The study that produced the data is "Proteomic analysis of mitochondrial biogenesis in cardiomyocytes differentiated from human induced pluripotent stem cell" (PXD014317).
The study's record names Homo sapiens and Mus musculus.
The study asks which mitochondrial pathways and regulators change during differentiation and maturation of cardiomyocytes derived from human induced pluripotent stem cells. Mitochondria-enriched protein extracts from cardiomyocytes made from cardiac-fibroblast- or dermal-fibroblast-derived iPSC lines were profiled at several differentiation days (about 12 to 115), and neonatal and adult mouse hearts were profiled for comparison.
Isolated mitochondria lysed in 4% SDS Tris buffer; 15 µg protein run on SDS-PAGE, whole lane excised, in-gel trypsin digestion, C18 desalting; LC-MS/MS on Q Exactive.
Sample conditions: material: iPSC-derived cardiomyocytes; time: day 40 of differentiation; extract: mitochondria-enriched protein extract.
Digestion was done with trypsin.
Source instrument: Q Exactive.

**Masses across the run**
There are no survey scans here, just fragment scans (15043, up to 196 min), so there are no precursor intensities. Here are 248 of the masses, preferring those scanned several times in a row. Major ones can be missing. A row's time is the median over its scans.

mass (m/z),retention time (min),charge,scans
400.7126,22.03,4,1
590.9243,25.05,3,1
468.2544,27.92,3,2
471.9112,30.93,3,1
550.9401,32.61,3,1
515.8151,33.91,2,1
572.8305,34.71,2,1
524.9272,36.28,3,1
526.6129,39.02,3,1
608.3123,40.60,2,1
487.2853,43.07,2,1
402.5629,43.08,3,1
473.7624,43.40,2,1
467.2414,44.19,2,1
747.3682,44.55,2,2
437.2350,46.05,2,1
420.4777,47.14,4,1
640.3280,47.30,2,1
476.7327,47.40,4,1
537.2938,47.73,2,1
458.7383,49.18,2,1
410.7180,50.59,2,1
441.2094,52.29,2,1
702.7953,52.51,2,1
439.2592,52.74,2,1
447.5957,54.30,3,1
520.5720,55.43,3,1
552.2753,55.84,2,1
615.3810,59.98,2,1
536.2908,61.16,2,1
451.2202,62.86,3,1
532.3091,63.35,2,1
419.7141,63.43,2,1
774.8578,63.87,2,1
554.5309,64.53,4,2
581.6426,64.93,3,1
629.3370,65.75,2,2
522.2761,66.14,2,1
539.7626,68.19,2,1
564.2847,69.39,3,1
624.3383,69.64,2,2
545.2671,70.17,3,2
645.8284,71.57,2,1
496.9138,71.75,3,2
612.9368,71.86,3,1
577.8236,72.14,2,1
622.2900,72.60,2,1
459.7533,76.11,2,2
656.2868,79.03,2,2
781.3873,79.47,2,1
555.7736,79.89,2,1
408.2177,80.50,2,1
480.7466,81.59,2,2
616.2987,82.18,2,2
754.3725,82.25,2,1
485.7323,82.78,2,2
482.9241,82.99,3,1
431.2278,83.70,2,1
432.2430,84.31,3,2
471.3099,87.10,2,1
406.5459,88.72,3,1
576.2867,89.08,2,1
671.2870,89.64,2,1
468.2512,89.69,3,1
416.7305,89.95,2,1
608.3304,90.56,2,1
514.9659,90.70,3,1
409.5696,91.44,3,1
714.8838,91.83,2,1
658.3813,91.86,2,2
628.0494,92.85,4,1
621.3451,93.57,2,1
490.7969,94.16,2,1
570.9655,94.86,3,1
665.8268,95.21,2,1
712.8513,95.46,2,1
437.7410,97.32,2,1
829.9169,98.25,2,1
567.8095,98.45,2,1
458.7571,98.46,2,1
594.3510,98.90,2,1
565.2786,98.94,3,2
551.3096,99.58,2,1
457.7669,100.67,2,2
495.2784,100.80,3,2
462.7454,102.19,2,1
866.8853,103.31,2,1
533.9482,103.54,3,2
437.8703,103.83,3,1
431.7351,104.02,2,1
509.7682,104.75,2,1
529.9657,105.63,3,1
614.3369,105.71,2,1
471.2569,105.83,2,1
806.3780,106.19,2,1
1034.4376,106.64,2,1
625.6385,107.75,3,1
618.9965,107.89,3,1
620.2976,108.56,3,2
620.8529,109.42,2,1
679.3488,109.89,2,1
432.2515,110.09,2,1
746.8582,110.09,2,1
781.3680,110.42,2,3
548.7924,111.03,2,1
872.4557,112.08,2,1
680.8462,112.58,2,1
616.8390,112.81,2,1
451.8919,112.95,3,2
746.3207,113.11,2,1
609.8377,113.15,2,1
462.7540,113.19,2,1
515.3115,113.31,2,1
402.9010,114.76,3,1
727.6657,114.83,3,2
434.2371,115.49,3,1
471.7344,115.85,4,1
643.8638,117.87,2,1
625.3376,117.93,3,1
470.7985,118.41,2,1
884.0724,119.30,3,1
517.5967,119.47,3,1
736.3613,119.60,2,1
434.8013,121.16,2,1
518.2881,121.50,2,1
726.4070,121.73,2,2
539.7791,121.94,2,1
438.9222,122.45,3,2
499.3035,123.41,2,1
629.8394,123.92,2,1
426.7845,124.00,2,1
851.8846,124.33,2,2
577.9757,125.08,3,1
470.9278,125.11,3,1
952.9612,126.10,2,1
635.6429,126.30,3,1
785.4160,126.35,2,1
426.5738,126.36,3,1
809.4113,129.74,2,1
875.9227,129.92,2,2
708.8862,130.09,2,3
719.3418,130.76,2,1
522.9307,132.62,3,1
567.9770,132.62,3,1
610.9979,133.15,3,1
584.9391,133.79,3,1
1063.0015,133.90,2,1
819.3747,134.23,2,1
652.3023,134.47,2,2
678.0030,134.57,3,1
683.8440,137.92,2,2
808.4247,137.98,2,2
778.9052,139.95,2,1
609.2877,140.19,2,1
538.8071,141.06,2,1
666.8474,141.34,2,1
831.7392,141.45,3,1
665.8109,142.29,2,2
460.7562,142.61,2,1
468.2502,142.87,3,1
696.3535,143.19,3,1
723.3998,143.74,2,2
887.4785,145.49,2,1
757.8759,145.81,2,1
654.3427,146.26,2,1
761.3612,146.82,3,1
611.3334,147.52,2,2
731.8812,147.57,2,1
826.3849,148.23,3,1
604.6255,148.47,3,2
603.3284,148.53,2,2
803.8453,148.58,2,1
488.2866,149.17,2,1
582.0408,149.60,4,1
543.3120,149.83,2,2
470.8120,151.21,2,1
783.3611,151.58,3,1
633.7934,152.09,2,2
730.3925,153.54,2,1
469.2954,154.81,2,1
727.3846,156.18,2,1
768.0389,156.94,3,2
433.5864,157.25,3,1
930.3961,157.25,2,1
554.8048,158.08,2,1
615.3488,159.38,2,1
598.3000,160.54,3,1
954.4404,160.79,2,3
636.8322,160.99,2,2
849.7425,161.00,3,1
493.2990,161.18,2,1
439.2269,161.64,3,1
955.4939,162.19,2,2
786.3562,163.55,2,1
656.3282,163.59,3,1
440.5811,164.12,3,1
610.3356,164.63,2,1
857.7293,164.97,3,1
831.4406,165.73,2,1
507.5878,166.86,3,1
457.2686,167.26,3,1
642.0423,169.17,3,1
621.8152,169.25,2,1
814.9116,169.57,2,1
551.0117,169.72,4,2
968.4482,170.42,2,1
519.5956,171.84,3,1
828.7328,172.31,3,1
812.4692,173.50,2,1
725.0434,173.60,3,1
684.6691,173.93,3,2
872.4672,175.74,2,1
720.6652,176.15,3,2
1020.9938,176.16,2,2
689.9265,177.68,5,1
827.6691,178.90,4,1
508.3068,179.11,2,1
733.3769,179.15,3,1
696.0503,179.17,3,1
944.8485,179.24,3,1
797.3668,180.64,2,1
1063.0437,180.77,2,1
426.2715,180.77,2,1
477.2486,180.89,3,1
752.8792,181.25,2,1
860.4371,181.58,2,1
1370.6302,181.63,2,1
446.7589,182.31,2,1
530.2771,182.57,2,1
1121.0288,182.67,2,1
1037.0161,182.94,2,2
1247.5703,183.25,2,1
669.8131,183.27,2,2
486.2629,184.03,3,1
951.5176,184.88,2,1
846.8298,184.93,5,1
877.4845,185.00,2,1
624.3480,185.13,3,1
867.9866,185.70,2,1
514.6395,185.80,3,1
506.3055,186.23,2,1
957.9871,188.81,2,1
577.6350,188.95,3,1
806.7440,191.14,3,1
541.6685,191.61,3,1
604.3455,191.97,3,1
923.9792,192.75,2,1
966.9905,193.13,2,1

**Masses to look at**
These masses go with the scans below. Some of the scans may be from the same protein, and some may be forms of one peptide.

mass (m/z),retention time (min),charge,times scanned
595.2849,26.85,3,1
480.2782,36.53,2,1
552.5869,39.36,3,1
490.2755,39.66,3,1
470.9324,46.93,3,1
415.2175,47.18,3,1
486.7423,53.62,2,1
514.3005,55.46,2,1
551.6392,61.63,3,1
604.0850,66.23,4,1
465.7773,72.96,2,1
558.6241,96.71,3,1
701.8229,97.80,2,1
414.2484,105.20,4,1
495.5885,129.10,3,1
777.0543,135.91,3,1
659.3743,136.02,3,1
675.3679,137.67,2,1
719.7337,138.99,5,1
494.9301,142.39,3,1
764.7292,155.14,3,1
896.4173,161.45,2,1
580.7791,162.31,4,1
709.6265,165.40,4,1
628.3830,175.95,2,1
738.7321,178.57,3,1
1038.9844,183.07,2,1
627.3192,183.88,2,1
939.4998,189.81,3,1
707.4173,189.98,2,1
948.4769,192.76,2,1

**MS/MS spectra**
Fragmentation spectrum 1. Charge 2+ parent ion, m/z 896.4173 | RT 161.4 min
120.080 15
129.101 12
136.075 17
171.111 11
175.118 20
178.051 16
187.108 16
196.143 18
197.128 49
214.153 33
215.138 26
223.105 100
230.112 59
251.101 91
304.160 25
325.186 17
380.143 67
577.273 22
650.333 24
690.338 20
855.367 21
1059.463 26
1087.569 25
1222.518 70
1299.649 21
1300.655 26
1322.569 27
Suggested sequence: QITQVYGFYDEC[Carbamidomethyl]LR
Posterior probability: 0.90
Fragment matches:
120.080 15 imm. F
129.101 12 unknown
136.075 17 imm. Y
171.111 11 unknown
175.118 20 y1
178.051 16 unknown
187.108 16 unknown
196.143 18 unknown
197.128 49 unknown
214.153 33 a2
215.138 26 unknown
223.105 100 unknown
230.112 59 unknown
251.101 91 unknown
304.160 25 unknown
325.186 17 b3-18
380.143 67 unknown
577.273 22 y4
650.333 24 unknown
690.338 20 unknown
855.367 21 y6
1059.463 26 y8
1087.569 25 unknown
1222.518 70 y9
1299.649 21 unknown
1300.655 26 unknown
1322.569 27 unknown

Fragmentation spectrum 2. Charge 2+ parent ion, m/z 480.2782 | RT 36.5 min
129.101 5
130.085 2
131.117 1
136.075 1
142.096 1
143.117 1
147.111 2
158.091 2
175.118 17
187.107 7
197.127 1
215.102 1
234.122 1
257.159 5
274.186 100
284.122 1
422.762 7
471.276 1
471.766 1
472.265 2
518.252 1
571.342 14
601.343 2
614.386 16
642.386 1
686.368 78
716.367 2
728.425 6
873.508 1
Suggested sequence: no reliable match

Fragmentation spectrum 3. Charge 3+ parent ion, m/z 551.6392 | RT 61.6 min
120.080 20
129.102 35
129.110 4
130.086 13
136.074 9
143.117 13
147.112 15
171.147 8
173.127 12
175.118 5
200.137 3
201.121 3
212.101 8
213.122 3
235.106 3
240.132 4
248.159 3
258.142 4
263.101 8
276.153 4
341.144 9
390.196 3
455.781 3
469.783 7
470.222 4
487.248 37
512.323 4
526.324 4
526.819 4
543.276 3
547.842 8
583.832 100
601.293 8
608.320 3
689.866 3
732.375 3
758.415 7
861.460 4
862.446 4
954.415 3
Suggested sequence: SRRPQVTLLDPNEK
Posterior probability: 0.90
Fragment matches:
120.080 20 unknown
129.102 35 y1-18
129.110 4 unknown
130.086 13 y1-17
136.074 9 unknown
143.117 13 unknown
147.112 15 y1
171.147 8 unknown
173.127 12 int VT-28
175.118 5 unknown
200.137 3 unknown
201.121 3 int VT
212.101 8 int PN
213.122 3 unknown
235.106 3 unknown
240.132 4 unknown
248.159 3 unknown
258.142 4 y2-18
263.101 8 unknown
276.153 4 y2
341.144 9 int PNE
390.196 3 y3
455.781 3 unknown
469.783 7 unknown
470.222 4 y4-17
487.248 37 y4
512.323 4 unknown
526.324 4 b9^2
526.819 4 unknown
543.276 3 unknown
547.842 8 unknown
583.832 100 b10^2
601.293 8 unknown
608.320 3 b5-17
689.866 3 unknown
732.375 3 unknown
758.415 7 unknown
861.460 4 unknown
862.446 4 unknown
954.415 3 unknown

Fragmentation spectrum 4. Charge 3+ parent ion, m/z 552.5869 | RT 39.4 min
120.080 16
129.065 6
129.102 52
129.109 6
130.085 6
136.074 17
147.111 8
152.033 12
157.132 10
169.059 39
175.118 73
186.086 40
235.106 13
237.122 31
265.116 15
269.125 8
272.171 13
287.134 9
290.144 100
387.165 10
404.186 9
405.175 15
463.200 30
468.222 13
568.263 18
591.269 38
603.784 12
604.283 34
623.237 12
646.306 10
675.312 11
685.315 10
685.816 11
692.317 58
Suggested sequence: GQTYAAEDKTSVDDR
Posterior probability: 0.99
Fragment matches:
120.080 16 unknown
129.065 6 unknown
129.102 52 unknown
129.109 6 unknown
130.085 6 unknown
136.074 17 imm. Y
147.111 8 unknown
152.033 12 unknown
157.132 10 unknown
169.059 39 b2-17
175.118 73 y1
186.086 40 b2
235.106 13 int YA
237.122 31 int TY-28
265.116 15 int TY
269.125 8 b3-18
272.171 13 unknown
287.134 9 b3
290.144 100 y2
387.165 10 y3-18
404.186 9 unknown
405.175 15 y3
463.200 30 unknown
468.222 13 y8^2
568.263 18 y10^2
591.269 38 y5
603.784 12 y11^2
604.283 34 unknown
623.237 12 unknown
646.306 10 unknown
675.312 11 unknown
685.315 10 y12^2
685.816 11 y12^2 M+1
692.317 58 y6

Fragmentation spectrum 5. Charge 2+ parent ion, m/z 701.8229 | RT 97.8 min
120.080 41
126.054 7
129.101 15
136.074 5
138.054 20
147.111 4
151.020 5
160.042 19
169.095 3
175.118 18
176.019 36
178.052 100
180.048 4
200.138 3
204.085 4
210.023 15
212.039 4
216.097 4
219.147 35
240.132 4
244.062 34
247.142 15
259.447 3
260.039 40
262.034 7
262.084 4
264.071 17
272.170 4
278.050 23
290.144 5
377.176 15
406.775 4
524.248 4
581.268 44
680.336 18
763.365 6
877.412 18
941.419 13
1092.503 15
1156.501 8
Suggested sequence: VFSQNM[Oxidation]VGFSDR
Posterior probability: 0.99
Fragment matches:
120.080 41 imm. F
126.054 7 unknown
129.101 15 unknown
136.074 5 unknown
138.054 20 unknown
147.111 4 unknown
151.020 5 unknown
160.042 19 unknown
169.095 3 unknown
175.118 18 y1
176.019 36 unknown
178.052 100 unknown
180.048 4 unknown
200.138 3 unknown
204.085 4 unknown
210.023 15 unknown
212.039 4 unknown
216.097 4 unknown
219.147 35 a2
240.132 4 unknown
244.062 34 unknown
247.142 15 b2
259.447 3 unknown
260.039 40 unknown
262.034 7 unknown
262.084 4 unknown
264.071 17 unknown
272.170 4 unknown
278.050 23 unknown
290.144 5 y2
377.176 15 y3
406.775 4 unknown
524.248 4 y4
581.268 44 y5
680.336 18 y6
763.365 6 unknown
877.412 18 y8-64
941.419 13 y8
1092.503 15 y10-64
1156.501 8 y10

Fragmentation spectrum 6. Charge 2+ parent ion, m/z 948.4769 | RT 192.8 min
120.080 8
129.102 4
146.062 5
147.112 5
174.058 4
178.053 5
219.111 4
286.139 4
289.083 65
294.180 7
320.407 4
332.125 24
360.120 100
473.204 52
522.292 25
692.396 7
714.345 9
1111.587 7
Suggested sequence: [Acetyl]-MDALQLANSAFAVDLFK
Posterior probability: 0.99
Fragment matches:
120.080 8 imm. F
129.102 4 y1-18
146.062 5 a1
147.112 5 y1
174.058 4 b1
178.053 5 unknown
219.111 4 int AF
286.139 4 int AVD
289.083 65 b2
294.180 7 y2
320.407 4 unknown
332.125 24 a3
360.120 100 b3
473.204 52 b4
522.292 25 y4
692.396 7 y6
714.345 9 b6
1111.587 7 unknown

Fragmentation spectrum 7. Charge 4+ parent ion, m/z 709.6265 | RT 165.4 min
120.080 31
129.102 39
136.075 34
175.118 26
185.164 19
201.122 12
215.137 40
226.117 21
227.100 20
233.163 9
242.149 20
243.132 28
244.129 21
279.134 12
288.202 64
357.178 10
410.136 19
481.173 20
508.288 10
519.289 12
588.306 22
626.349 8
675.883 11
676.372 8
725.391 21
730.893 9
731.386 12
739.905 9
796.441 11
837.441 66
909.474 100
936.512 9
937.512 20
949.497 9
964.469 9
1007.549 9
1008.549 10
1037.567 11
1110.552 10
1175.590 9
Suggested sequence: IENMEDKATLVLQVVDKPSPPQDLR
Posterior probability: 0.90
Fragment matches:
120.080 31 unknown
129.102 39 unknown
136.075 34 unknown
175.118 26 y1
185.164 19 unknown
201.122 12 unknown
215.137 40 a2
226.117 21 int PQ
227.100 20 unknown
233.163 9 unknown
242.149 20 int LQ
243.132 28 b2
244.129 21 int DK
279.134 12 unknown
288.202 64 y2
357.178 10 b3
410.136 19 unknown
481.173 20 unknown
508.288 10 unknown
519.289 12 y9^2
588.306 22 unknown
626.349 8 y11^2
675.883 11 y12^2
676.372 8 unknown
725.391 21 y6
730.893 9 y13-18^2
731.386 12 y13-17^2
739.905 9 y13^2
796.441 11 y14^2
837.441 66 unknown
909.474 100 y8
936.512 9 unknown
937.512 20 unknown
949.497 9 unknown
964.469 9 unknown
1007.549 9 unknown
1008.549 10 unknown
1037.567 11 y9
1110.552 10 unknown
1175.590 9 unknown

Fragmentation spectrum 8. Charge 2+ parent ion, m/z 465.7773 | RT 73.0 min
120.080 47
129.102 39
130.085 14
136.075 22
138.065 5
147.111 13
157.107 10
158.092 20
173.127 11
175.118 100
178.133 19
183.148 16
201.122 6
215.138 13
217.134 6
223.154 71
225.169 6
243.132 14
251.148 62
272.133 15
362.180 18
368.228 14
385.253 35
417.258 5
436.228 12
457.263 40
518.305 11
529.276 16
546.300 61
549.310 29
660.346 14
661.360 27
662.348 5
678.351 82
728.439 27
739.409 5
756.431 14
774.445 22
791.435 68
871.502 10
Suggested sequence: RLFEPLR
Posterior probability: 0.99
Fragment matches:
120.080 47 imm. F
129.102 39 unknown
130.085 14 unknown
136.075 22 unknown
138.065 5 unknown
147.111 13 unknown
157.107 10 y1-18
158.092 20 y1-17
173.127 11 unknown
175.118 100 y1
178.133 19 unknown
183.148 16 unknown
201.122 6 unknown
215.138 13 unknown
217.134 6 unknown
223.154 71 unknown
225.169 6 unknown
243.132 14 unknown
251.148 62 unknown
272.133 15 unknown
362.180 18 unknown
368.228 14 y3-17
385.253 35 y3
417.258 5 b3
436.228 12 unknown
457.263 40 precursor-17^2
518.305 11 a4
529.276 16 b4-17
546.300 61 b4
549.310 29 unknown
660.346 14 unknown
661.360 27 y5
662.348 5 unknown
678.351 82 unknown
728.439 27 a6
739.409 5 b6-17
756.431 14 b6
774.445 22 y6
791.435 68 unknown
871.502 10 unknown

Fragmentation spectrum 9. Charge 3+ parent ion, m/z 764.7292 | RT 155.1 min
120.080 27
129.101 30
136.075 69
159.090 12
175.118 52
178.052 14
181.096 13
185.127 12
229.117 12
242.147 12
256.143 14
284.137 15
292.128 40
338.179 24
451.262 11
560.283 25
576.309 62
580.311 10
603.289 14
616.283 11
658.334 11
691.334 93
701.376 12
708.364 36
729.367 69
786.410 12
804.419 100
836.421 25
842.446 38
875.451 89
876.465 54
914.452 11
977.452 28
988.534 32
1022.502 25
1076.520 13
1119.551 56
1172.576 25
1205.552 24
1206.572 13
Suggested sequence: YQLEKEDAVEVLAIDNTSVR
Posterior probability: 0.99
Fragment matches:
120.080 27 unknown
129.101 30 unknown
136.075 69 imm. Y
159.090 12 unknown
175.118 52 y1
178.052 14 unknown
181.096 13 unknown
185.127 12 int LA
229.117 12 int VE
242.147 12 int QL
256.143 14 unknown
284.137 15 unknown
292.128 40 b2
338.179 24 unknown
451.262 11 unknown
560.283 25 unknown
576.309 62 y5
580.311 10 unknown
603.289 14 b10^2
616.283 11 unknown
658.334 11 unknown
691.334 93 y6
701.376 12 unknown
708.364 36 unknown
729.367 69 unknown
786.410 12 y7-18
804.419 100 y7
836.421 25 unknown
842.446 38 unknown
875.451 89 y8
876.465 54 unknown
914.452 11 unknown
977.452 28 b8
988.534 32 y9
1022.502 25 unknown
1076.520 13 b9
1119.551 56 unknown
1172.576 25 unknown
1205.552 24 b10
1206.572 13 unknown
Probably co-isolated: IREGMAALQSDPWQQELYR, charge 3, m/z 764.38; its peaks: y2 (338.179), y3 (451.262), b6 (658.334), y5 (708.364), b7 (729.367), y6 (836.421), b8 (842.446), y7 (1022.502), y8 (1119.551)

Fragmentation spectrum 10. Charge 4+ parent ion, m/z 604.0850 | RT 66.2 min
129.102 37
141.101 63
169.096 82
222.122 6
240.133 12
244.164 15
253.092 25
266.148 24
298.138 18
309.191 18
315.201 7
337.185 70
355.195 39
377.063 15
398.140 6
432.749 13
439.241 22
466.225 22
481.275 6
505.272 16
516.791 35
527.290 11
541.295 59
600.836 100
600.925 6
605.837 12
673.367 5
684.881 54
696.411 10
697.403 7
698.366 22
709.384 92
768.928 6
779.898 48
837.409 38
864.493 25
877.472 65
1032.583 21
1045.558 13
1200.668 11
Suggested sequence: KEAAKPAPAPAPAPAPAPAPAPEAPK
Posterior probability: 0.90
Fragment matches:
129.102 37 y1-18
141.101 63 int PA-28
169.096 82 int PA
222.122 6 unknown
240.133 12 b2-18
244.164 15 y2
253.092 25 unknown
266.148 24 int PAP
298.138 18 int APE
309.191 18 unknown
315.201 7 y3
337.185 70 int PAPA
355.195 39 y7^2
377.063 15 unknown
398.140 6 unknown
432.749 13 b9^2
439.241 22 y9^2
466.225 22 int PAPEA
481.275 6 b10^2
505.272 16 int PAPAPA
516.791 35 b11^2
527.290 11 unknown
541.295 59 y5
600.836 100 b13^2
600.925 6 unknown
605.837 12 unknown
673.367 5 unknown
684.881 54 b15^2
696.411 10 unknown
697.403 7 unknown
698.366 22 unknown
709.384 92 y7
768.928 6 b17^2
779.898 48 unknown
837.409 38 unknown
864.493 25 b9
877.472 65 y9
1032.583 21 b11
1045.558 13 y11
1200.668 11 b13

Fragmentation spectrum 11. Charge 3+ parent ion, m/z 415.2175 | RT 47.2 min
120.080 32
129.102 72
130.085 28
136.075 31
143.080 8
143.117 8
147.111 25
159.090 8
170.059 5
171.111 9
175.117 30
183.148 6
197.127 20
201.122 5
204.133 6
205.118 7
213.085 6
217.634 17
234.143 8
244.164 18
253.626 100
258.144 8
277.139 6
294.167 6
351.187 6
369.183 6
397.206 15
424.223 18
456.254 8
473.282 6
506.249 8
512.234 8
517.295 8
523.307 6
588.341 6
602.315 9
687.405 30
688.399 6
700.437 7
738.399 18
Suggested sequence: HRPDLIDYSK
Posterior probability: 0.99
Fragment matches:
120.080 32 unknown
129.102 72 y1-18
130.085 28 y1-17
136.075 31 imm. Y
143.080 8 unknown
143.117 8 unknown
147.111 25 y1
159.090 8 unknown
170.059 5 unknown
171.111 9 unknown
175.117 30 unknown
183.148 6 unknown
197.127 20 unknown
201.122 5 unknown
204.133 6 unknown
205.118 7 unknown
213.085 6 int PD
217.634 17 unknown
234.143 8 y2
244.164 18 unknown
253.626 100 b4^2
258.144 8 unknown
277.139 6 b2-17
294.167 6 b2
351.187 6 unknown
369.183 6 int RPD
397.206 15 y3
424.223 18 b7^2
456.254 8 unknown
473.282 6 unknown
506.249 8 b4
512.234 8 y4
517.295 8 unknown
523.307 6 unknown
588.341 6 unknown
602.315 9 unknown
687.405 30 unknown
688.399 6 unknown
700.437 7 unknown
738.399 18 y6

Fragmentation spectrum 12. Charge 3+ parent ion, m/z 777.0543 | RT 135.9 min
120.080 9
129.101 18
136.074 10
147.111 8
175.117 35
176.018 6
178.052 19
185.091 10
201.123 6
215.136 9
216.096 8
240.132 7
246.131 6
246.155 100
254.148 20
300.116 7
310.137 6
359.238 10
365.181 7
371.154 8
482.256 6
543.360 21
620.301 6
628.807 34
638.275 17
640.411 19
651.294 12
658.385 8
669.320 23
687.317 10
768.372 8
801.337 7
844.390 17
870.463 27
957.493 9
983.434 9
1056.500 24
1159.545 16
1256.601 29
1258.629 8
Suggested sequence: EDKGTGVVTSVPSDSPDDIAALR
Posterior probability: 0.45
Alternative assignments: EDKGTGVVTSVPSDSPDDLAALR [0.45]
Fragment matches, taking the likeliest candidate:
120.080 9 unknown
129.101 18 unknown
136.074 10 unknown
147.111 8 unknown
175.117 35 y1
176.018 6 unknown
178.052 19 unknown
185.091 10 unknown
201.123 6 unknown
215.136 9 unknown
216.096 8 int GTG
240.132 7 unknown
246.131 6 unknown
246.155 100 unknown
254.148 20 unknown
300.116 7 int PSD
310.137 6 unknown
359.238 10 y3
365.181 7 unknown
371.154 8 unknown
482.256 6 unknown
543.360 21 y5
620.301 6 y12-17^2
628.807 34 y12^2
638.275 17 unknown
640.411 19 unknown
651.294 12 unknown
658.385 8 y6
669.320 23 b7-18
687.317 10 unknown
768.372 8 unknown
801.337 7 unknown
844.390 17 unknown
870.463 27 y8
957.493 9 y9
983.434 9 unknown
1056.500 24 unknown
1159.545 16 y11
1256.601 29 y12
1258.629 8 unknown

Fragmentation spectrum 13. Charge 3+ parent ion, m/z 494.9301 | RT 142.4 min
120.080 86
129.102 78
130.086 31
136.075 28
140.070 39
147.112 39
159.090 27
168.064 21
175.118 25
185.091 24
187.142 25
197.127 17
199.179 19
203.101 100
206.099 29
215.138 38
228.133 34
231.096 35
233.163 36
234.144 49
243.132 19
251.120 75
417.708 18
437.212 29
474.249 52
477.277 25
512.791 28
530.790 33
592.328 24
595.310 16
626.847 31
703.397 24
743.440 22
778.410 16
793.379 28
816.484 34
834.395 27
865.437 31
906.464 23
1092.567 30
Suggested sequence: TELDAHLENLLSK
Posterior probability: 0.99
Fragment matches:
120.080 86 unknown
129.102 78 y1-18
130.086 31 y1-17
136.075 28 unknown
140.070 39 unknown
147.112 39 y1
159.090 27 unknown
168.064 21 unknown
175.118 25 unknown
185.091 24 unknown
187.142 25 unknown
197.127 17 unknown
199.179 19 unknown
203.101 100 a2
206.099 29 unknown
215.138 38 unknown
228.133 34 unknown
231.096 35 b2
233.163 36 unknown
234.144 49 y2
243.132 19 unknown
251.120 75 unknown
417.708 18 unknown
437.212 29 int LDAH
474.249 52 unknown
477.277 25 y8^2
512.791 28 y9^2
530.790 33 unknown
592.328 24 unknown
595.310 16 unknown
626.847 31 y11^2
703.397 24 y6
743.440 22 unknown
778.410 16 unknown
793.379 28 unknown
816.484 34 y7
834.395 27 unknown
865.437 31 unknown
906.464 23 unknown
1092.567 30 unknown

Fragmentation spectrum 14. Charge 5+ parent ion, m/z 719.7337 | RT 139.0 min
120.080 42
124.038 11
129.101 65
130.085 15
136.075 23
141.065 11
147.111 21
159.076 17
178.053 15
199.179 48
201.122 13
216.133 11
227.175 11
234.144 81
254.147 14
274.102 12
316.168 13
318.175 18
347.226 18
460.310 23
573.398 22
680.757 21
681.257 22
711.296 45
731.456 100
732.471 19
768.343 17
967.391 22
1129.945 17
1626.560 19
Suggested sequence: KEC[Carbamidomethyl]EHC[Carbamidomethyl]DC[Carbamidomethyl]LQGFQLTHSLGGGTGSGM[Oxidation]GTLLISK
Posterior probability: 0.60
Alternative assignments: something unlisted [0.40]
Fragment matches:
120.080 42 imm. F
124.038 11 unknown
129.101 65 y1-18
130.085 15 y1-17
136.075 23 unknown
141.065 11 int GT-18
147.111 21 y1
159.076 17 int GT
178.053 15 unknown
199.179 48 int LL-28
201.122 13 int SL
216.133 11 y2-18
227.175 11 int LL
234.144 81 y2
254.147 14 unknown
274.102 12 unknown
316.168 13 unknown
318.175 18 unknown
347.226 18 y3
460.310 23 y4
573.398 22 y5
680.757 21 b10^2
681.257 22 b10^2 M+1
711.296 45 unknown
731.456 100 y7
732.471 19 unknown
768.343 17 unknown
967.391 22 unknown
1129.945 17 unknown
1626.560 19 unknown

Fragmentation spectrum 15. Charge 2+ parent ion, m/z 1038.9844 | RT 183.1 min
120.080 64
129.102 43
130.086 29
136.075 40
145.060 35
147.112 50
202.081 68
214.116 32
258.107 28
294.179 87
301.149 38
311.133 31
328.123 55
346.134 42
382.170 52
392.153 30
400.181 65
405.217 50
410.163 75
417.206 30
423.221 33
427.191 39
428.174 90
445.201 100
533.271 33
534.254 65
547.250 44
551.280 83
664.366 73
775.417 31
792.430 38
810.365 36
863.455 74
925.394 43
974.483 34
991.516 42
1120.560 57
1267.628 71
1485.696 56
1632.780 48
Suggested sequence: GSSNVFSMFEQAQIQEFK
Posterior probability: 0.99
Fragment matches:
120.080 64 imm. F
129.102 43 y1-18
130.086 29 y1-17
136.075 40 unknown
145.060 35 b2
147.112 50 y1
202.081 68 int SN
214.116 32 int NV
258.107 28 int EQ
294.179 87 y2
301.149 38 int SNV
311.133 31 unknown
328.123 55 b4-18
346.134 42 b4
382.170 52 unknown
392.153 30 unknown
400.181 65 unknown
405.217 50 unknown
410.163 75 unknown
417.206 30 a5
423.221 33 y3
427.191 39 b5-18
428.174 90 b5-17
445.201 100 b5
533.271 33 y4-18
534.254 65 y4-17
547.250 44 unknown
551.280 83 y4
664.366 73 y5
775.417 31 unknown
792.430 38 y6
810.365 36 unknown
863.455 74 y7
925.394 43 unknown
974.483 34 y8-17
991.516 42 y8
1120.560 57 y9
1267.628 71 y10
1485.696 56 y12
1632.780 48 y13

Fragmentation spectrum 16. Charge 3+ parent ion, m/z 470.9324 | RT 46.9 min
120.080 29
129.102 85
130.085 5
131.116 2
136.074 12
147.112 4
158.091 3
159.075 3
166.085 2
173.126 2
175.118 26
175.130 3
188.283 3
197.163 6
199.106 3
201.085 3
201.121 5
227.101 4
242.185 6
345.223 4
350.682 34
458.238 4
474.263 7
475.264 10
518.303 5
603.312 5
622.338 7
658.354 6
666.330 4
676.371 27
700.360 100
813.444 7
Suggested sequence: KAQFFLGTTNKR
Posterior probability: 0.90
Fragment matches:
120.080 29 imm. F
129.102 85 unknown
130.085 5 unknown
131.116 2 unknown
136.074 12 unknown
147.112 4 unknown
158.091 3 y1-17
159.075 3 unknown
166.085 2 unknown
173.126 2 unknown
175.118 26 y1
175.130 3 unknown
188.283 3 unknown
197.163 6 unknown
199.106 3 unknown
201.085 3 unknown
201.121 5 unknown
227.101 4 unknown
242.185 6 unknown
345.223 4 unknown
350.682 34 unknown
458.238 4 b4-17
474.263 7 unknown
475.264 10 b4
518.303 5 y4
603.312 5 unknown
622.338 7 b5
658.354 6 y6-18
666.330 4 unknown
676.371 27 y6
700.360 100 unknown
813.444 7 unknown

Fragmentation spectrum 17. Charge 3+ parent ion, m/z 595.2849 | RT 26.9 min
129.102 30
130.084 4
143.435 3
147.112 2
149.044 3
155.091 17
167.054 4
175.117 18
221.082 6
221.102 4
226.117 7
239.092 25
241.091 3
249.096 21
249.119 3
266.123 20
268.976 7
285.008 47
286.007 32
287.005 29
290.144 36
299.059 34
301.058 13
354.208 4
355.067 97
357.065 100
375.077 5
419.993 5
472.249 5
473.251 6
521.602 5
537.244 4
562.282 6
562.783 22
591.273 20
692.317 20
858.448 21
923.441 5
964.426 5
Relative to scan 4, this peptide measures about 128.09 Da heavier. Recurring here: scan 4's y1, y2, y5 and y6.
Suggested sequence: KGQTYAAEDKTSVDDR
Posterior probability: 0.90
Fragment matches:
129.102 30 unknown
130.084 4 unknown
143.435 3 unknown
147.112 2 unknown
149.044 3 unknown
155.091 17 unknown
167.054 4 unknown
175.117 18 y1
221.082 6 unknown
221.102 4 unknown
226.117 7 unknown
239.092 25 unknown
241.091 3 unknown
249.096 21 unknown
249.119 3 unknown
266.123 20 unknown
268.976 7 unknown
285.008 47 unknown
286.007 32 unknown
287.005 29 unknown
290.144 36 y2
299.059 34 unknown
301.058 13 unknown
354.208 4 unknown
355.067 97 unknown
357.065 100 unknown
375.077 5 unknown
419.993 5 unknown
472.249 5 unknown
473.251 6 unknown
521.602 5 unknown
537.244 4 unknown
562.282 6 unknown
562.783 22 unknown
591.273 20 y5
692.317 20 y6
858.448 21 unknown
923.441 5 unknown
964.426 5 b9

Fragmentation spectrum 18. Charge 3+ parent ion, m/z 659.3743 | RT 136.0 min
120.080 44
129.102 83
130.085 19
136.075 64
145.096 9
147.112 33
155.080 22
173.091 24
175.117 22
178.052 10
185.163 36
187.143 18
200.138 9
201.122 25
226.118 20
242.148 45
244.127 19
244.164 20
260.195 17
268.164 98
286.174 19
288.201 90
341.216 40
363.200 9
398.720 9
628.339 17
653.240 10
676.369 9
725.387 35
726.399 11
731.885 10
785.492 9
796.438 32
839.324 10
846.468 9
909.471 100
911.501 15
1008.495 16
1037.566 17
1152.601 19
Against scan 7, the neutral mass is about 859.38 Da lighter. Shared peaks include scan 7's y1, y2, y6, y8, y9 and y14^2.
Suggested sequence: ATLVLQVVDKPSPPQDLR
Posterior probability: 0.99
Fragment matches:
120.080 44 unknown
129.102 83 unknown
130.085 19 unknown
136.075 64 unknown
145.096 9 a2
147.112 33 unknown
155.080 22 b2-18
173.091 24 b2
175.117 22 y1
178.052 10 unknown
185.163 36 unknown
187.143 18 unknown
200.138 9 unknown
201.122 25 unknown
226.118 20 int PQ
242.148 45 int LQ
244.127 19 int DK
244.164 20 unknown
260.195 17 unknown
268.164 98 b3-18
286.174 19 b3
288.201 90 y2
341.216 40 int VLQ
363.200 9 y6^2
398.720 9 unknown
628.339 17 y5
653.240 10 unknown
676.369 9 unknown
725.387 35 y6
726.399 11 unknown
731.885 10 unknown
785.492 9 unknown
796.438 32 y14^2
839.324 10 unknown
846.468 9 unknown
909.471 100 y8
911.501 15 unknown
1008.495 16 unknown
1037.566 17 y9
1152.601 19 y10

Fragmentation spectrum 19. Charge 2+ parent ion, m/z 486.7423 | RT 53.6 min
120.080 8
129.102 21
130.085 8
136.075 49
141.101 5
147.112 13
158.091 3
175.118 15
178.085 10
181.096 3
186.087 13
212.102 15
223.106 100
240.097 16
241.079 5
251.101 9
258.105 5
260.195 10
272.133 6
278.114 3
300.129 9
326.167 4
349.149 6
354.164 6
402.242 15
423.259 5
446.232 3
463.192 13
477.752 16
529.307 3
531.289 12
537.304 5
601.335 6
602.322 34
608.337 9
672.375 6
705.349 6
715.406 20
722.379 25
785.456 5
Suggested sequence: SYNANYIK
Posterior probability: 0.99
Fragment matches:
120.080 8 unknown
129.102 21 y1-18
130.085 8 y1-17
136.075 49 imm. Y
141.101 5 unknown
147.112 13 y1
158.091 3 int NA-28
175.118 15 unknown
178.085 10 unknown
181.096 3 unknown
186.087 13 int NA
212.102 15 unknown
223.106 100 a2
240.097 16 unknown
241.079 5 unknown
251.101 9 b2
258.105 5 unknown
260.195 10 y2
272.133 6 unknown
278.114 3 int YN
300.129 9 int NAN
326.167 4 unknown
349.149 6 int YNA
354.164 6 unknown
402.242 15 unknown
423.259 5 y3
446.232 3 unknown
463.192 13 int YNAN
477.752 16 unknown
529.307 3 unknown
531.289 12 unknown
537.304 5 y4
601.335 6 unknown
602.322 34 unknown
608.337 9 y5
672.375 6 unknown
705.349 6 y6-17
715.406 20 unknown
722.379 25 y6
785.456 5 unknown

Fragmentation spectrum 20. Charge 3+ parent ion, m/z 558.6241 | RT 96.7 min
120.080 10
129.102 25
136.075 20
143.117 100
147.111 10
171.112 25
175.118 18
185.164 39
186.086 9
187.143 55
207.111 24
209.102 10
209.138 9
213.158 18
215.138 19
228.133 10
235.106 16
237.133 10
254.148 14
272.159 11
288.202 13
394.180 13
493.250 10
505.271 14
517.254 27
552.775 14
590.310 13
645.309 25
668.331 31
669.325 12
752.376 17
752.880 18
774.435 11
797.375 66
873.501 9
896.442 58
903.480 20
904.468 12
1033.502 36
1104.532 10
Suggested sequence: GITINAAHVEYSTAAR
Posterior probability: 0.99
Fragment matches:
120.080 10 unknown
129.102 25 unknown
136.075 20 imm. Y
143.117 100 a2
147.111 10 unknown
171.112 25 b2
175.118 18 y1
185.164 39 unknown
186.086 9 int NA
187.143 55 int IT-28
207.111 24 unknown
209.102 10 int AH
209.138 9 int HV-28
213.158 18 unknown
215.138 19 int IT
228.133 10 int IN
235.106 16 unknown
237.133 10 int HV
254.148 14 b3-18
272.159 11 b3
288.202 13 unknown
394.180 13 int NAAH
493.250 10 unknown
505.271 14 y5
517.254 27 y9^2
552.775 14 y10^2
590.310 13 unknown
645.309 25 y12^2
668.331 31 y6
669.325 12 unknown
752.376 17 y14^2
752.880 18 y14^2 M+1
774.435 11 unknown
797.375 66 y7
873.501 9 unknown
896.442 58 y8
903.480 20 unknown
904.468 12 unknown
1033.502 36 y9
1104.532 10 y10

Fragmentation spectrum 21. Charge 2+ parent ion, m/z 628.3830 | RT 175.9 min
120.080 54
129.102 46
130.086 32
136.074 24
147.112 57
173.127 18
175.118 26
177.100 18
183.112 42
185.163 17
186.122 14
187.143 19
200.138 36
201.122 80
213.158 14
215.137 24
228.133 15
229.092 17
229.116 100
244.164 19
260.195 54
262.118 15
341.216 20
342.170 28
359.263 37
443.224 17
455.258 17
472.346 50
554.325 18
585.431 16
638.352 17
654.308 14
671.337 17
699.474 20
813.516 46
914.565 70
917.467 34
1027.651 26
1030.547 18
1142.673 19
Suggested sequence: LDAQVKELVLK
Posterior probability: 0.90
Fragment matches:
120.080 54 unknown
129.102 46 y1-18
130.086 32 y1-17
136.074 24 unknown
147.112 57 y1
173.127 18 unknown
175.118 26 unknown
177.100 18 unknown
183.112 42 unknown
185.163 17 unknown
186.122 14 unknown
187.143 19 unknown
200.138 36 unknown
201.122 80 a2
213.158 14 unknown
215.137 24 unknown
228.133 15 unknown
229.092 17 unknown
229.116 100 b2
244.164 19 unknown
260.195 54 y2
262.118 15 unknown
341.216 20 unknown
342.170 28 unknown
359.263 37 y3
443.224 17 unknown
455.258 17 unknown
472.346 50 y4
554.325 18 unknown
585.431 16 unknown
638.352 17 b6-17
654.308 14 unknown
671.337 17 unknown
699.474 20 unknown
813.516 46 unknown
914.565 70 unknown
917.467 34 unknown
1027.651 26 y9
1030.547 18 unknown
1142.673 19 y10

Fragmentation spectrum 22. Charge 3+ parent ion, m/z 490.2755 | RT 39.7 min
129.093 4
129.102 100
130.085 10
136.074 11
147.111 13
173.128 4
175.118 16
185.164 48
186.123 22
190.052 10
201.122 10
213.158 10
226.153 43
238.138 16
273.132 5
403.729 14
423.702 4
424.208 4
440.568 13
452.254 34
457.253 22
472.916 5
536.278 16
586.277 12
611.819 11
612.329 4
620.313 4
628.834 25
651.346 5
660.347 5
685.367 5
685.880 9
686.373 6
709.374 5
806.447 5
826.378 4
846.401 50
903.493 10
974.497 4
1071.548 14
Suggested sequence: VLGKPKPEEMNVK
Posterior probability: 0.99
Fragment matches:
129.093 4 unknown
129.102 100 y1-18
130.085 10 y1-17
136.074 11 unknown
147.111 13 y1
173.128 4 unknown
175.118 16 unknown
185.164 48 a2
186.123 22 unknown
190.052 10 unknown
201.122 10 unknown
213.158 10 b2
226.153 43 unknown
238.138 16 unknown
273.132 5 unknown
403.729 14 unknown
423.702 4 y7^2
424.208 4 unknown
440.568 13 unknown
452.254 34 unknown
457.253 22 y12^3
472.916 5 unknown
536.278 16 y9^2
586.277 12 unknown
611.819 11 unknown
612.329 4 b11^2
620.313 4 y5
628.834 25 y11^2
651.346 5 unknown
660.347 5 unknown
685.367 5 y12^2
685.880 9 unknown
686.373 6 unknown
709.374 5 unknown
806.447 5 unknown
826.378 4 unknown
846.401 50 y7
903.493 10 unknown
974.497 4 y8
1071.548 14 y9

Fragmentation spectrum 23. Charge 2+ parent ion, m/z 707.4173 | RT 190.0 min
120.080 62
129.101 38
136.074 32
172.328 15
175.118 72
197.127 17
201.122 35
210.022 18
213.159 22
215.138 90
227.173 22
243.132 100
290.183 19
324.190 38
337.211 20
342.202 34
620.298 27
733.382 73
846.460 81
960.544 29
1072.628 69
Suggested sequence: ELVLLLLQWMR
Posterior probability: 0.99
Fragment matches:
120.080 62 unknown
129.101 38 unknown
136.074 32 unknown
172.328 15 unknown
175.118 72 y1
197.127 17 unknown
201.122 35 unknown
210.022 18 unknown
213.159 22 int LV
215.138 90 a2
227.173 22 int LL
243.132 100 b2
290.183 19 unknown
324.190 38 b3-18
337.211 20 unknown
342.202 34 b3
620.298 27 y4
733.382 73 y5
846.460 81 y6
960.544 29 unknown
1072.628 69 y8

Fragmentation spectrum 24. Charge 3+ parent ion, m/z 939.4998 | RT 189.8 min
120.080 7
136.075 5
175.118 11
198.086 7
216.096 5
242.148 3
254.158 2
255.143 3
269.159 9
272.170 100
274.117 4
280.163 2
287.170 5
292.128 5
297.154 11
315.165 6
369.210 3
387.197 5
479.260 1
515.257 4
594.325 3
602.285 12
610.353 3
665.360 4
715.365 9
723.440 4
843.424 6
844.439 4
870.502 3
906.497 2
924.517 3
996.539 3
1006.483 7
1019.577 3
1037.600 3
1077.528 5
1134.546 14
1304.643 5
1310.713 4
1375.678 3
Suggested sequence: AGSVPSLAAGLLFGSLAGLGAYQLSQDPR
Posterior probability: 0.99
Fragment matches:
120.080 7 imm. F
136.075 5 imm. Y
175.118 11 y1
198.086 7 b3-18
216.096 5 b3
242.148 3 int QL
254.158 2 y2-18
255.143 3 y2-17
269.159 9 unknown
272.170 100 y2
274.117 4 unknown
280.163 2 unknown
287.170 5 a4
292.128 5 int YQ
297.154 11 b4-18
315.165 6 b4
369.210 3 int PSLA
387.197 5 y3
479.260 1 unknown
515.257 4 y4
594.325 3 b7-18
602.285 12 y5
610.353 3 unknown
665.360 4 b8-18
715.365 9 y6
723.440 4 unknown
843.424 6 y7
844.439 4 unknown
870.502 3 unknown
906.497 2 b11-18
924.517 3 b11
996.539 3 unknown
1006.483 7 y8
1019.577 3 b12-18
1037.600 3 b12
1077.528 5 y9
1134.546 14 y10
1304.643 5 y12
1310.713 4 b15-18
1375.678 3 y13

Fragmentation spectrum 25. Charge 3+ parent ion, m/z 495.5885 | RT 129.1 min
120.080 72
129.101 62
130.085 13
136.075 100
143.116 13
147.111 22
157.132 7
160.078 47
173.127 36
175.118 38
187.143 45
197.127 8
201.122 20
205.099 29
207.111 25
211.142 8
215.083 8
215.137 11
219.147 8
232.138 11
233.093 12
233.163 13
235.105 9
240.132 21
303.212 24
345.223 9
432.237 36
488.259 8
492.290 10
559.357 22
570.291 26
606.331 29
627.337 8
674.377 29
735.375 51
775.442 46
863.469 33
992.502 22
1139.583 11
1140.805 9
Suggested sequence: MTIFEKENFIGR
Posterior probability: 0.99
Fragment matches:
120.080 72 imm. F
129.101 62 unknown
130.085 13 unknown
136.075 100 unknown
143.116 13 unknown
147.111 22 unknown
157.132 7 unknown
160.078 47 unknown
173.127 36 unknown
175.118 38 y1
187.143 45 unknown
197.127 8 unknown
201.122 20 unknown
205.099 29 a2
207.111 25 unknown
211.142 8 unknown
215.083 8 b2-18
215.137 11 unknown
219.147 8 unknown
232.138 11 y2
233.093 12 b2
233.163 13 unknown
235.105 9 unknown
240.132 21 unknown
303.212 24 unknown
345.223 9 y3
432.237 36 y7^2
488.259 8 unknown
492.290 10 y4
559.357 22 unknown
570.291 26 y9^2
606.331 29 y5
627.337 8 unknown
674.377 29 unknown
735.375 51 y6
775.442 46 unknown
863.469 33 y7
992.502 22 y8
1139.583 11 y9
1140.805 9 unknown

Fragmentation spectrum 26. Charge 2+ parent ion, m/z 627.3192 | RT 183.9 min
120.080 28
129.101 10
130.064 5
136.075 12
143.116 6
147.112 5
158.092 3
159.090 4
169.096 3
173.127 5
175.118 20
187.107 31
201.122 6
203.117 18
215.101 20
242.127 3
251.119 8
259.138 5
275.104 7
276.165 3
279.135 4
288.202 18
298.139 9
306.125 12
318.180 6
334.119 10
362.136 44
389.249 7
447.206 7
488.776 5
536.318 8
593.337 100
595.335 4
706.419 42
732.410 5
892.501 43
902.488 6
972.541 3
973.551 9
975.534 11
Suggested sequence: DVM[Oxidation]WIGFLTR
Posterior probability: 0.99
Fragment matches:
120.080 28 imm. F
129.101 10 unknown
130.064 5 unknown
136.075 12 unknown
143.116 6 unknown
147.112 5 unknown
158.092 3 y1-17
159.090 4 imm. W
169.096 3 unknown
173.127 5 unknown
175.118 20 y1
187.107 31 a2
201.122 6 unknown
203.117 18 unknown
215.101 20 b2
242.127 3 unknown
251.119 8 unknown
259.138 5 y2-17
275.104 7 unknown
276.165 3 y2
279.135 4 unknown
288.202 18 unknown
298.139 9 b3-64
306.125 12 int M[Oxidation]W-28
318.180 6 int IGF
334.119 10 int M[Oxidation]W
362.136 44 b3
389.249 7 y3
447.206 7 int M[Oxidation]WI
488.776 5 unknown
536.318 8 y4
593.337 100 y5
595.335 4 unknown
706.419 42 y6
732.410 5 unknown
892.501 43 y7
902.488 6 unknown
972.541 3 unknown
973.551 9 unknown
975.534 11 y8-64

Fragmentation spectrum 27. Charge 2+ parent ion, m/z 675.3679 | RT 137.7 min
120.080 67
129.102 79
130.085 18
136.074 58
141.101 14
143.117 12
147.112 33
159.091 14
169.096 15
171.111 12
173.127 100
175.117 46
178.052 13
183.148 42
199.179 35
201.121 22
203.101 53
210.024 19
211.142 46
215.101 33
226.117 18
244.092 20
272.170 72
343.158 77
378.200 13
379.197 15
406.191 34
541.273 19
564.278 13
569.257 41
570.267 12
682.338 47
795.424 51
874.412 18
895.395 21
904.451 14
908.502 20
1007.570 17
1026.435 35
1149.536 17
Suggested sequence: VDQVIILYSGDK
Posterior probability: 0.99
Fragment matches:
120.080 67 unknown
129.102 79 y1-18
130.085 18 y1-17
136.074 58 imm. Y
141.101 14 unknown
143.117 12 unknown
147.112 33 y1
159.091 14 unknown
169.096 15 unknown
171.111 12 unknown
173.127 100 unknown
175.117 46 unknown
178.052 13 unknown
183.148 42 unknown
199.179 35 unknown
201.121 22 unknown
203.101 53 unknown
210.024 19 unknown
211.142 46 unknown
215.101 33 b2
226.117 18 unknown
244.092 20 unknown
272.170 72 unknown
343.158 77 b3
378.200 13 unknown
379.197 15 unknown
406.191 34 y4
541.273 19 unknown
564.278 13 unknown
569.257 41 y5
570.267 12 unknown
682.338 47 y6
795.424 51 y7
874.412 18 unknown
895.395 21 unknown
904.451 14 unknown
908.502 20 y8
1007.570 17 y9
1026.435 35 unknown
1149.536 17 unknown

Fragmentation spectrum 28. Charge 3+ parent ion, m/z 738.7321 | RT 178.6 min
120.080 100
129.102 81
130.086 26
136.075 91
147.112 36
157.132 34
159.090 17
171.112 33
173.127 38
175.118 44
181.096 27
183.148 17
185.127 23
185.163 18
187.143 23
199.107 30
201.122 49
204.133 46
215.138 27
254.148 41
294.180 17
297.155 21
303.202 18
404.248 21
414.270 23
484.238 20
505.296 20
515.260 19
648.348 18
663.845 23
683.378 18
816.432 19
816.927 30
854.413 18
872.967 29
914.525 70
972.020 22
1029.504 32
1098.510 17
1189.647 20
Suggested sequence: ASLPTLGFTHFQPAQLTTVGK
Posterior probability: 0.99
Fragment matches:
120.080 100 imm. F
129.102 81 y1-18
130.086 26 y1-17
136.075 91 unknown
147.112 36 y1
157.132 34 unknown
159.090 17 unknown
171.112 33 unknown
173.127 38 unknown
175.118 44 unknown
181.096 27 unknown
183.148 17 unknown
185.127 23 unknown
185.163 18 unknown
187.143 23 unknown
199.107 30 unknown
201.122 49 unknown
204.133 46 y2
215.138 27 unknown
254.148 41 b3-18
294.180 17 unknown
297.155 21 int QPA
303.202 18 y3
404.248 21 y4
414.270 23 unknown
484.238 20 unknown
505.296 20 y5
515.260 19 unknown
648.348 18 y18^3
663.845 23 unknown
683.378 18 unknown
816.432 19 y15^2
816.927 30 y15^2 M+1
854.413 18 unknown
872.967 29 y16^2
914.525 70 y9
972.020 22 y18^2
1029.504 32 unknown
1098.510 17 unknown
1189.647 20 y11

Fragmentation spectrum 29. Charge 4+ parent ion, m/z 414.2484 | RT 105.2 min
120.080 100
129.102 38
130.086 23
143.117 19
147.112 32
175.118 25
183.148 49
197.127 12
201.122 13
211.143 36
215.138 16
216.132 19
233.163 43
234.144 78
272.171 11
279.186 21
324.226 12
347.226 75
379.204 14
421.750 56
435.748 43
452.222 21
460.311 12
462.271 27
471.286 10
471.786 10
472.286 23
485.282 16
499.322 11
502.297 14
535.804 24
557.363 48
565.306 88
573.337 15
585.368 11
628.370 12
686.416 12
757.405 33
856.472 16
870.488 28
Suggested sequence: KKELEEIVQPIISK
Posterior probability: 0.99
Fragment matches:
120.080 100 unknown
129.102 38 b2^2
130.086 23 y1-17
143.117 19 unknown
147.112 32 y1
175.118 25 unknown
183.148 49 int PI-28
197.127 12 unknown
201.122 13 int IS
211.143 36 int PI
215.138 16 unknown
216.132 19 y2-18
233.163 43 unknown
234.144 78 y2
272.171 11 unknown
279.186 21 y5^2
324.226 12 int PII
347.226 75 y3
379.204 14 b6^2
421.750 56 unknown
435.748 43 b7^2
452.222 21 unknown
460.311 12 y4
462.271 27 unknown
471.286 10 unknown
471.786 10 unknown
472.286 23 unknown
485.282 16 b8^2
499.322 11 b4
502.297 14 unknown
535.804 24 unknown
557.363 48 y5
565.306 88 unknown
573.337 15 unknown
585.368 11 unknown
628.370 12 b5
686.416 12 unknown
757.405 33 b6
856.472 16 unknown
870.488 28 b7

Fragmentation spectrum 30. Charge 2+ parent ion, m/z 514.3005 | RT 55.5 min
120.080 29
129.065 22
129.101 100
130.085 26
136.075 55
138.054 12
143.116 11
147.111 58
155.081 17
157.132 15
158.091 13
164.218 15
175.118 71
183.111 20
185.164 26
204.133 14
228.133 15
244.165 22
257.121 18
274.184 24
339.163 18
Suggested sequence: unknown

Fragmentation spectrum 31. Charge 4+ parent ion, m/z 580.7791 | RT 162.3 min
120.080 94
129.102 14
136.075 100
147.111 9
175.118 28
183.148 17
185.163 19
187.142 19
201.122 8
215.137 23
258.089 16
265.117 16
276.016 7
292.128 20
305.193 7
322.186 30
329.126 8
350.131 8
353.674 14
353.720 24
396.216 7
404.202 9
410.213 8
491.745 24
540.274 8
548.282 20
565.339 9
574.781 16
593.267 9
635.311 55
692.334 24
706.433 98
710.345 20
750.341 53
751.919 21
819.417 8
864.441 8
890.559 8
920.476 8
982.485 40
Suggested sequence: GHFLHNIYPC[Carbamidomethyl]AFIDSPEFR
Posterior probability: 0.99
Fragment matches:
120.080 94 imm. F
129.102 14 unknown
136.075 100 imm. Y
147.111 9 unknown
175.118 28 y1
183.148 17 unknown
185.163 19 unknown
187.142 19 unknown
201.122 8 unknown
215.137 23 unknown
258.089 16 int PC[Carbamidomethyl]
265.117 16 unknown
276.016 7 unknown
292.128 20 unknown
305.193 7 unknown
322.186 30 y2
329.126 8 int PC[Carbamidomethyl]A
350.131 8 unknown
353.674 14 b6^2
353.720 24 unknown
396.216 7 unknown
404.202 9 unknown
410.213 8 b7^2
491.745 24 b8^2
540.274 8 b9^2
548.282 20 y4
565.339 9 unknown
574.781 16 unknown
593.267 9 unknown
635.311 55 y5
692.334 24 unknown
706.433 98 unknown
710.345 20 unknown
750.341 53 y6
751.919 21 unknown
819.417 8 b7
864.441 8 unknown
890.559 8 unknown
920.476 8 unknown
982.485 40 b8

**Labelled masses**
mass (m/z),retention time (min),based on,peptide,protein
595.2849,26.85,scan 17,KGQTYAAEDKTSVDDR,POPDC1
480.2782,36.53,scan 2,unassigned,-
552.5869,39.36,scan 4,GQTYAAEDKTSVDDR,POPDC1
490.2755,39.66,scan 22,VLGKPKPEEMNVK,MYL4
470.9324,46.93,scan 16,KAQFFLGTTNKR,ARMC1
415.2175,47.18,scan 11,HRPDLIDYSK,ACTN2
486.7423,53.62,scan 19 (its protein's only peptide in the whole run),SYNANYIK,GALC (rests on one peptide)
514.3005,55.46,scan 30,unassigned,-
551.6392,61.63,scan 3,SRRPQVTLLDPNEK,CYB5R1
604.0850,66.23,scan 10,KEAAKPAPAPAPAPAPAPAPAPEAPK,MYL4
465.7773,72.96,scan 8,RLFEPLR,POPDC1
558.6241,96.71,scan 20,GITINAAHVEYSTAAR,TUFM
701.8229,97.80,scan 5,VFSQNM[Oxidation]VGFSDR,MYBPC3
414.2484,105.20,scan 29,KKELEEIVQPIISK,HSPA5
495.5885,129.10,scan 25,MTIFEKENFIGR,CRYBA1
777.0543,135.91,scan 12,EDKGTGVVTSVPSDSPDDIAALR (I or L uncertain),LARS1
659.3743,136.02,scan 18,ATLVLQVVDKPSPPQDLR,MYBPC3
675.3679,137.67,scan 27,VDQVIILYSGDK,CXADR
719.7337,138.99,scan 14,KEC[Carbamidomethyl]EHC[Carbamidomethyl]DC[Carbamidomethyl]LQGFQLTHSLGGGTGSGM[Oxidation]GTLLISK (uncertain),"TUBB6, if the peptide is right"
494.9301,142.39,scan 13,TELDAHLENLLSK,SH3GLB1
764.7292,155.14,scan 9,YQLEKEDAVEVLAIDNTSVR,MMUT
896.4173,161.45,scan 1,QITQVYGFYDEC[Carbamidomethyl]LR,PPP2CA (or a close relative)
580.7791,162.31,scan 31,GHFLHNIYPC[Carbamidomethyl]AFIDSPEFR,POPDC1
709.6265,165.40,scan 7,IENMEDKATLVLQVVDKPSPPQDLR,MYBPC3
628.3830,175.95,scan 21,LDAQVKELVLK,RPN1
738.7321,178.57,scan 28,ASLPTLGFTHFQPAQLTTVGK,ADSL
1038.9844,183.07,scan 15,GSSNVFSMFEQAQIQEFK,MYL7
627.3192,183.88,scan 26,DVM[Oxidation]WIGFLTR,ASAH1
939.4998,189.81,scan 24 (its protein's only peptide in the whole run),AGSVPSLAAGLLFGSLAGLGAYQLSQDPR,TMEM14C (rests on one peptide)
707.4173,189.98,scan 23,ELVLLLLQWMR,PLEC
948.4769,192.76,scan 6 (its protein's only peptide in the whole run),[Acetyl]-MDALQLANSAFAVDLFK,SERPINB5 (rests on one peptide)

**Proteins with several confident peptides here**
- Scans 4, 8, 17 and 31: 4 peptides of Popeye domain-containing protein 1 (POPDC1, Q8NE79). These scans cover residues 130-136, 157-172 and 187-205 of its 360 residues.
- Scans 5, 7 and 18: 3 peptides of Myosin-binding protein C, cardiac-type (MYBPC3, Q14896). These scans cover residues 1049-1073 and 1139-1150 of its 1274 residues.
- Scans 10 and 22: 2 peptides of Myosin light chain 4 (MYL4, P12829). These scans cover residues 10-35 and 97-109 of its 197 residues.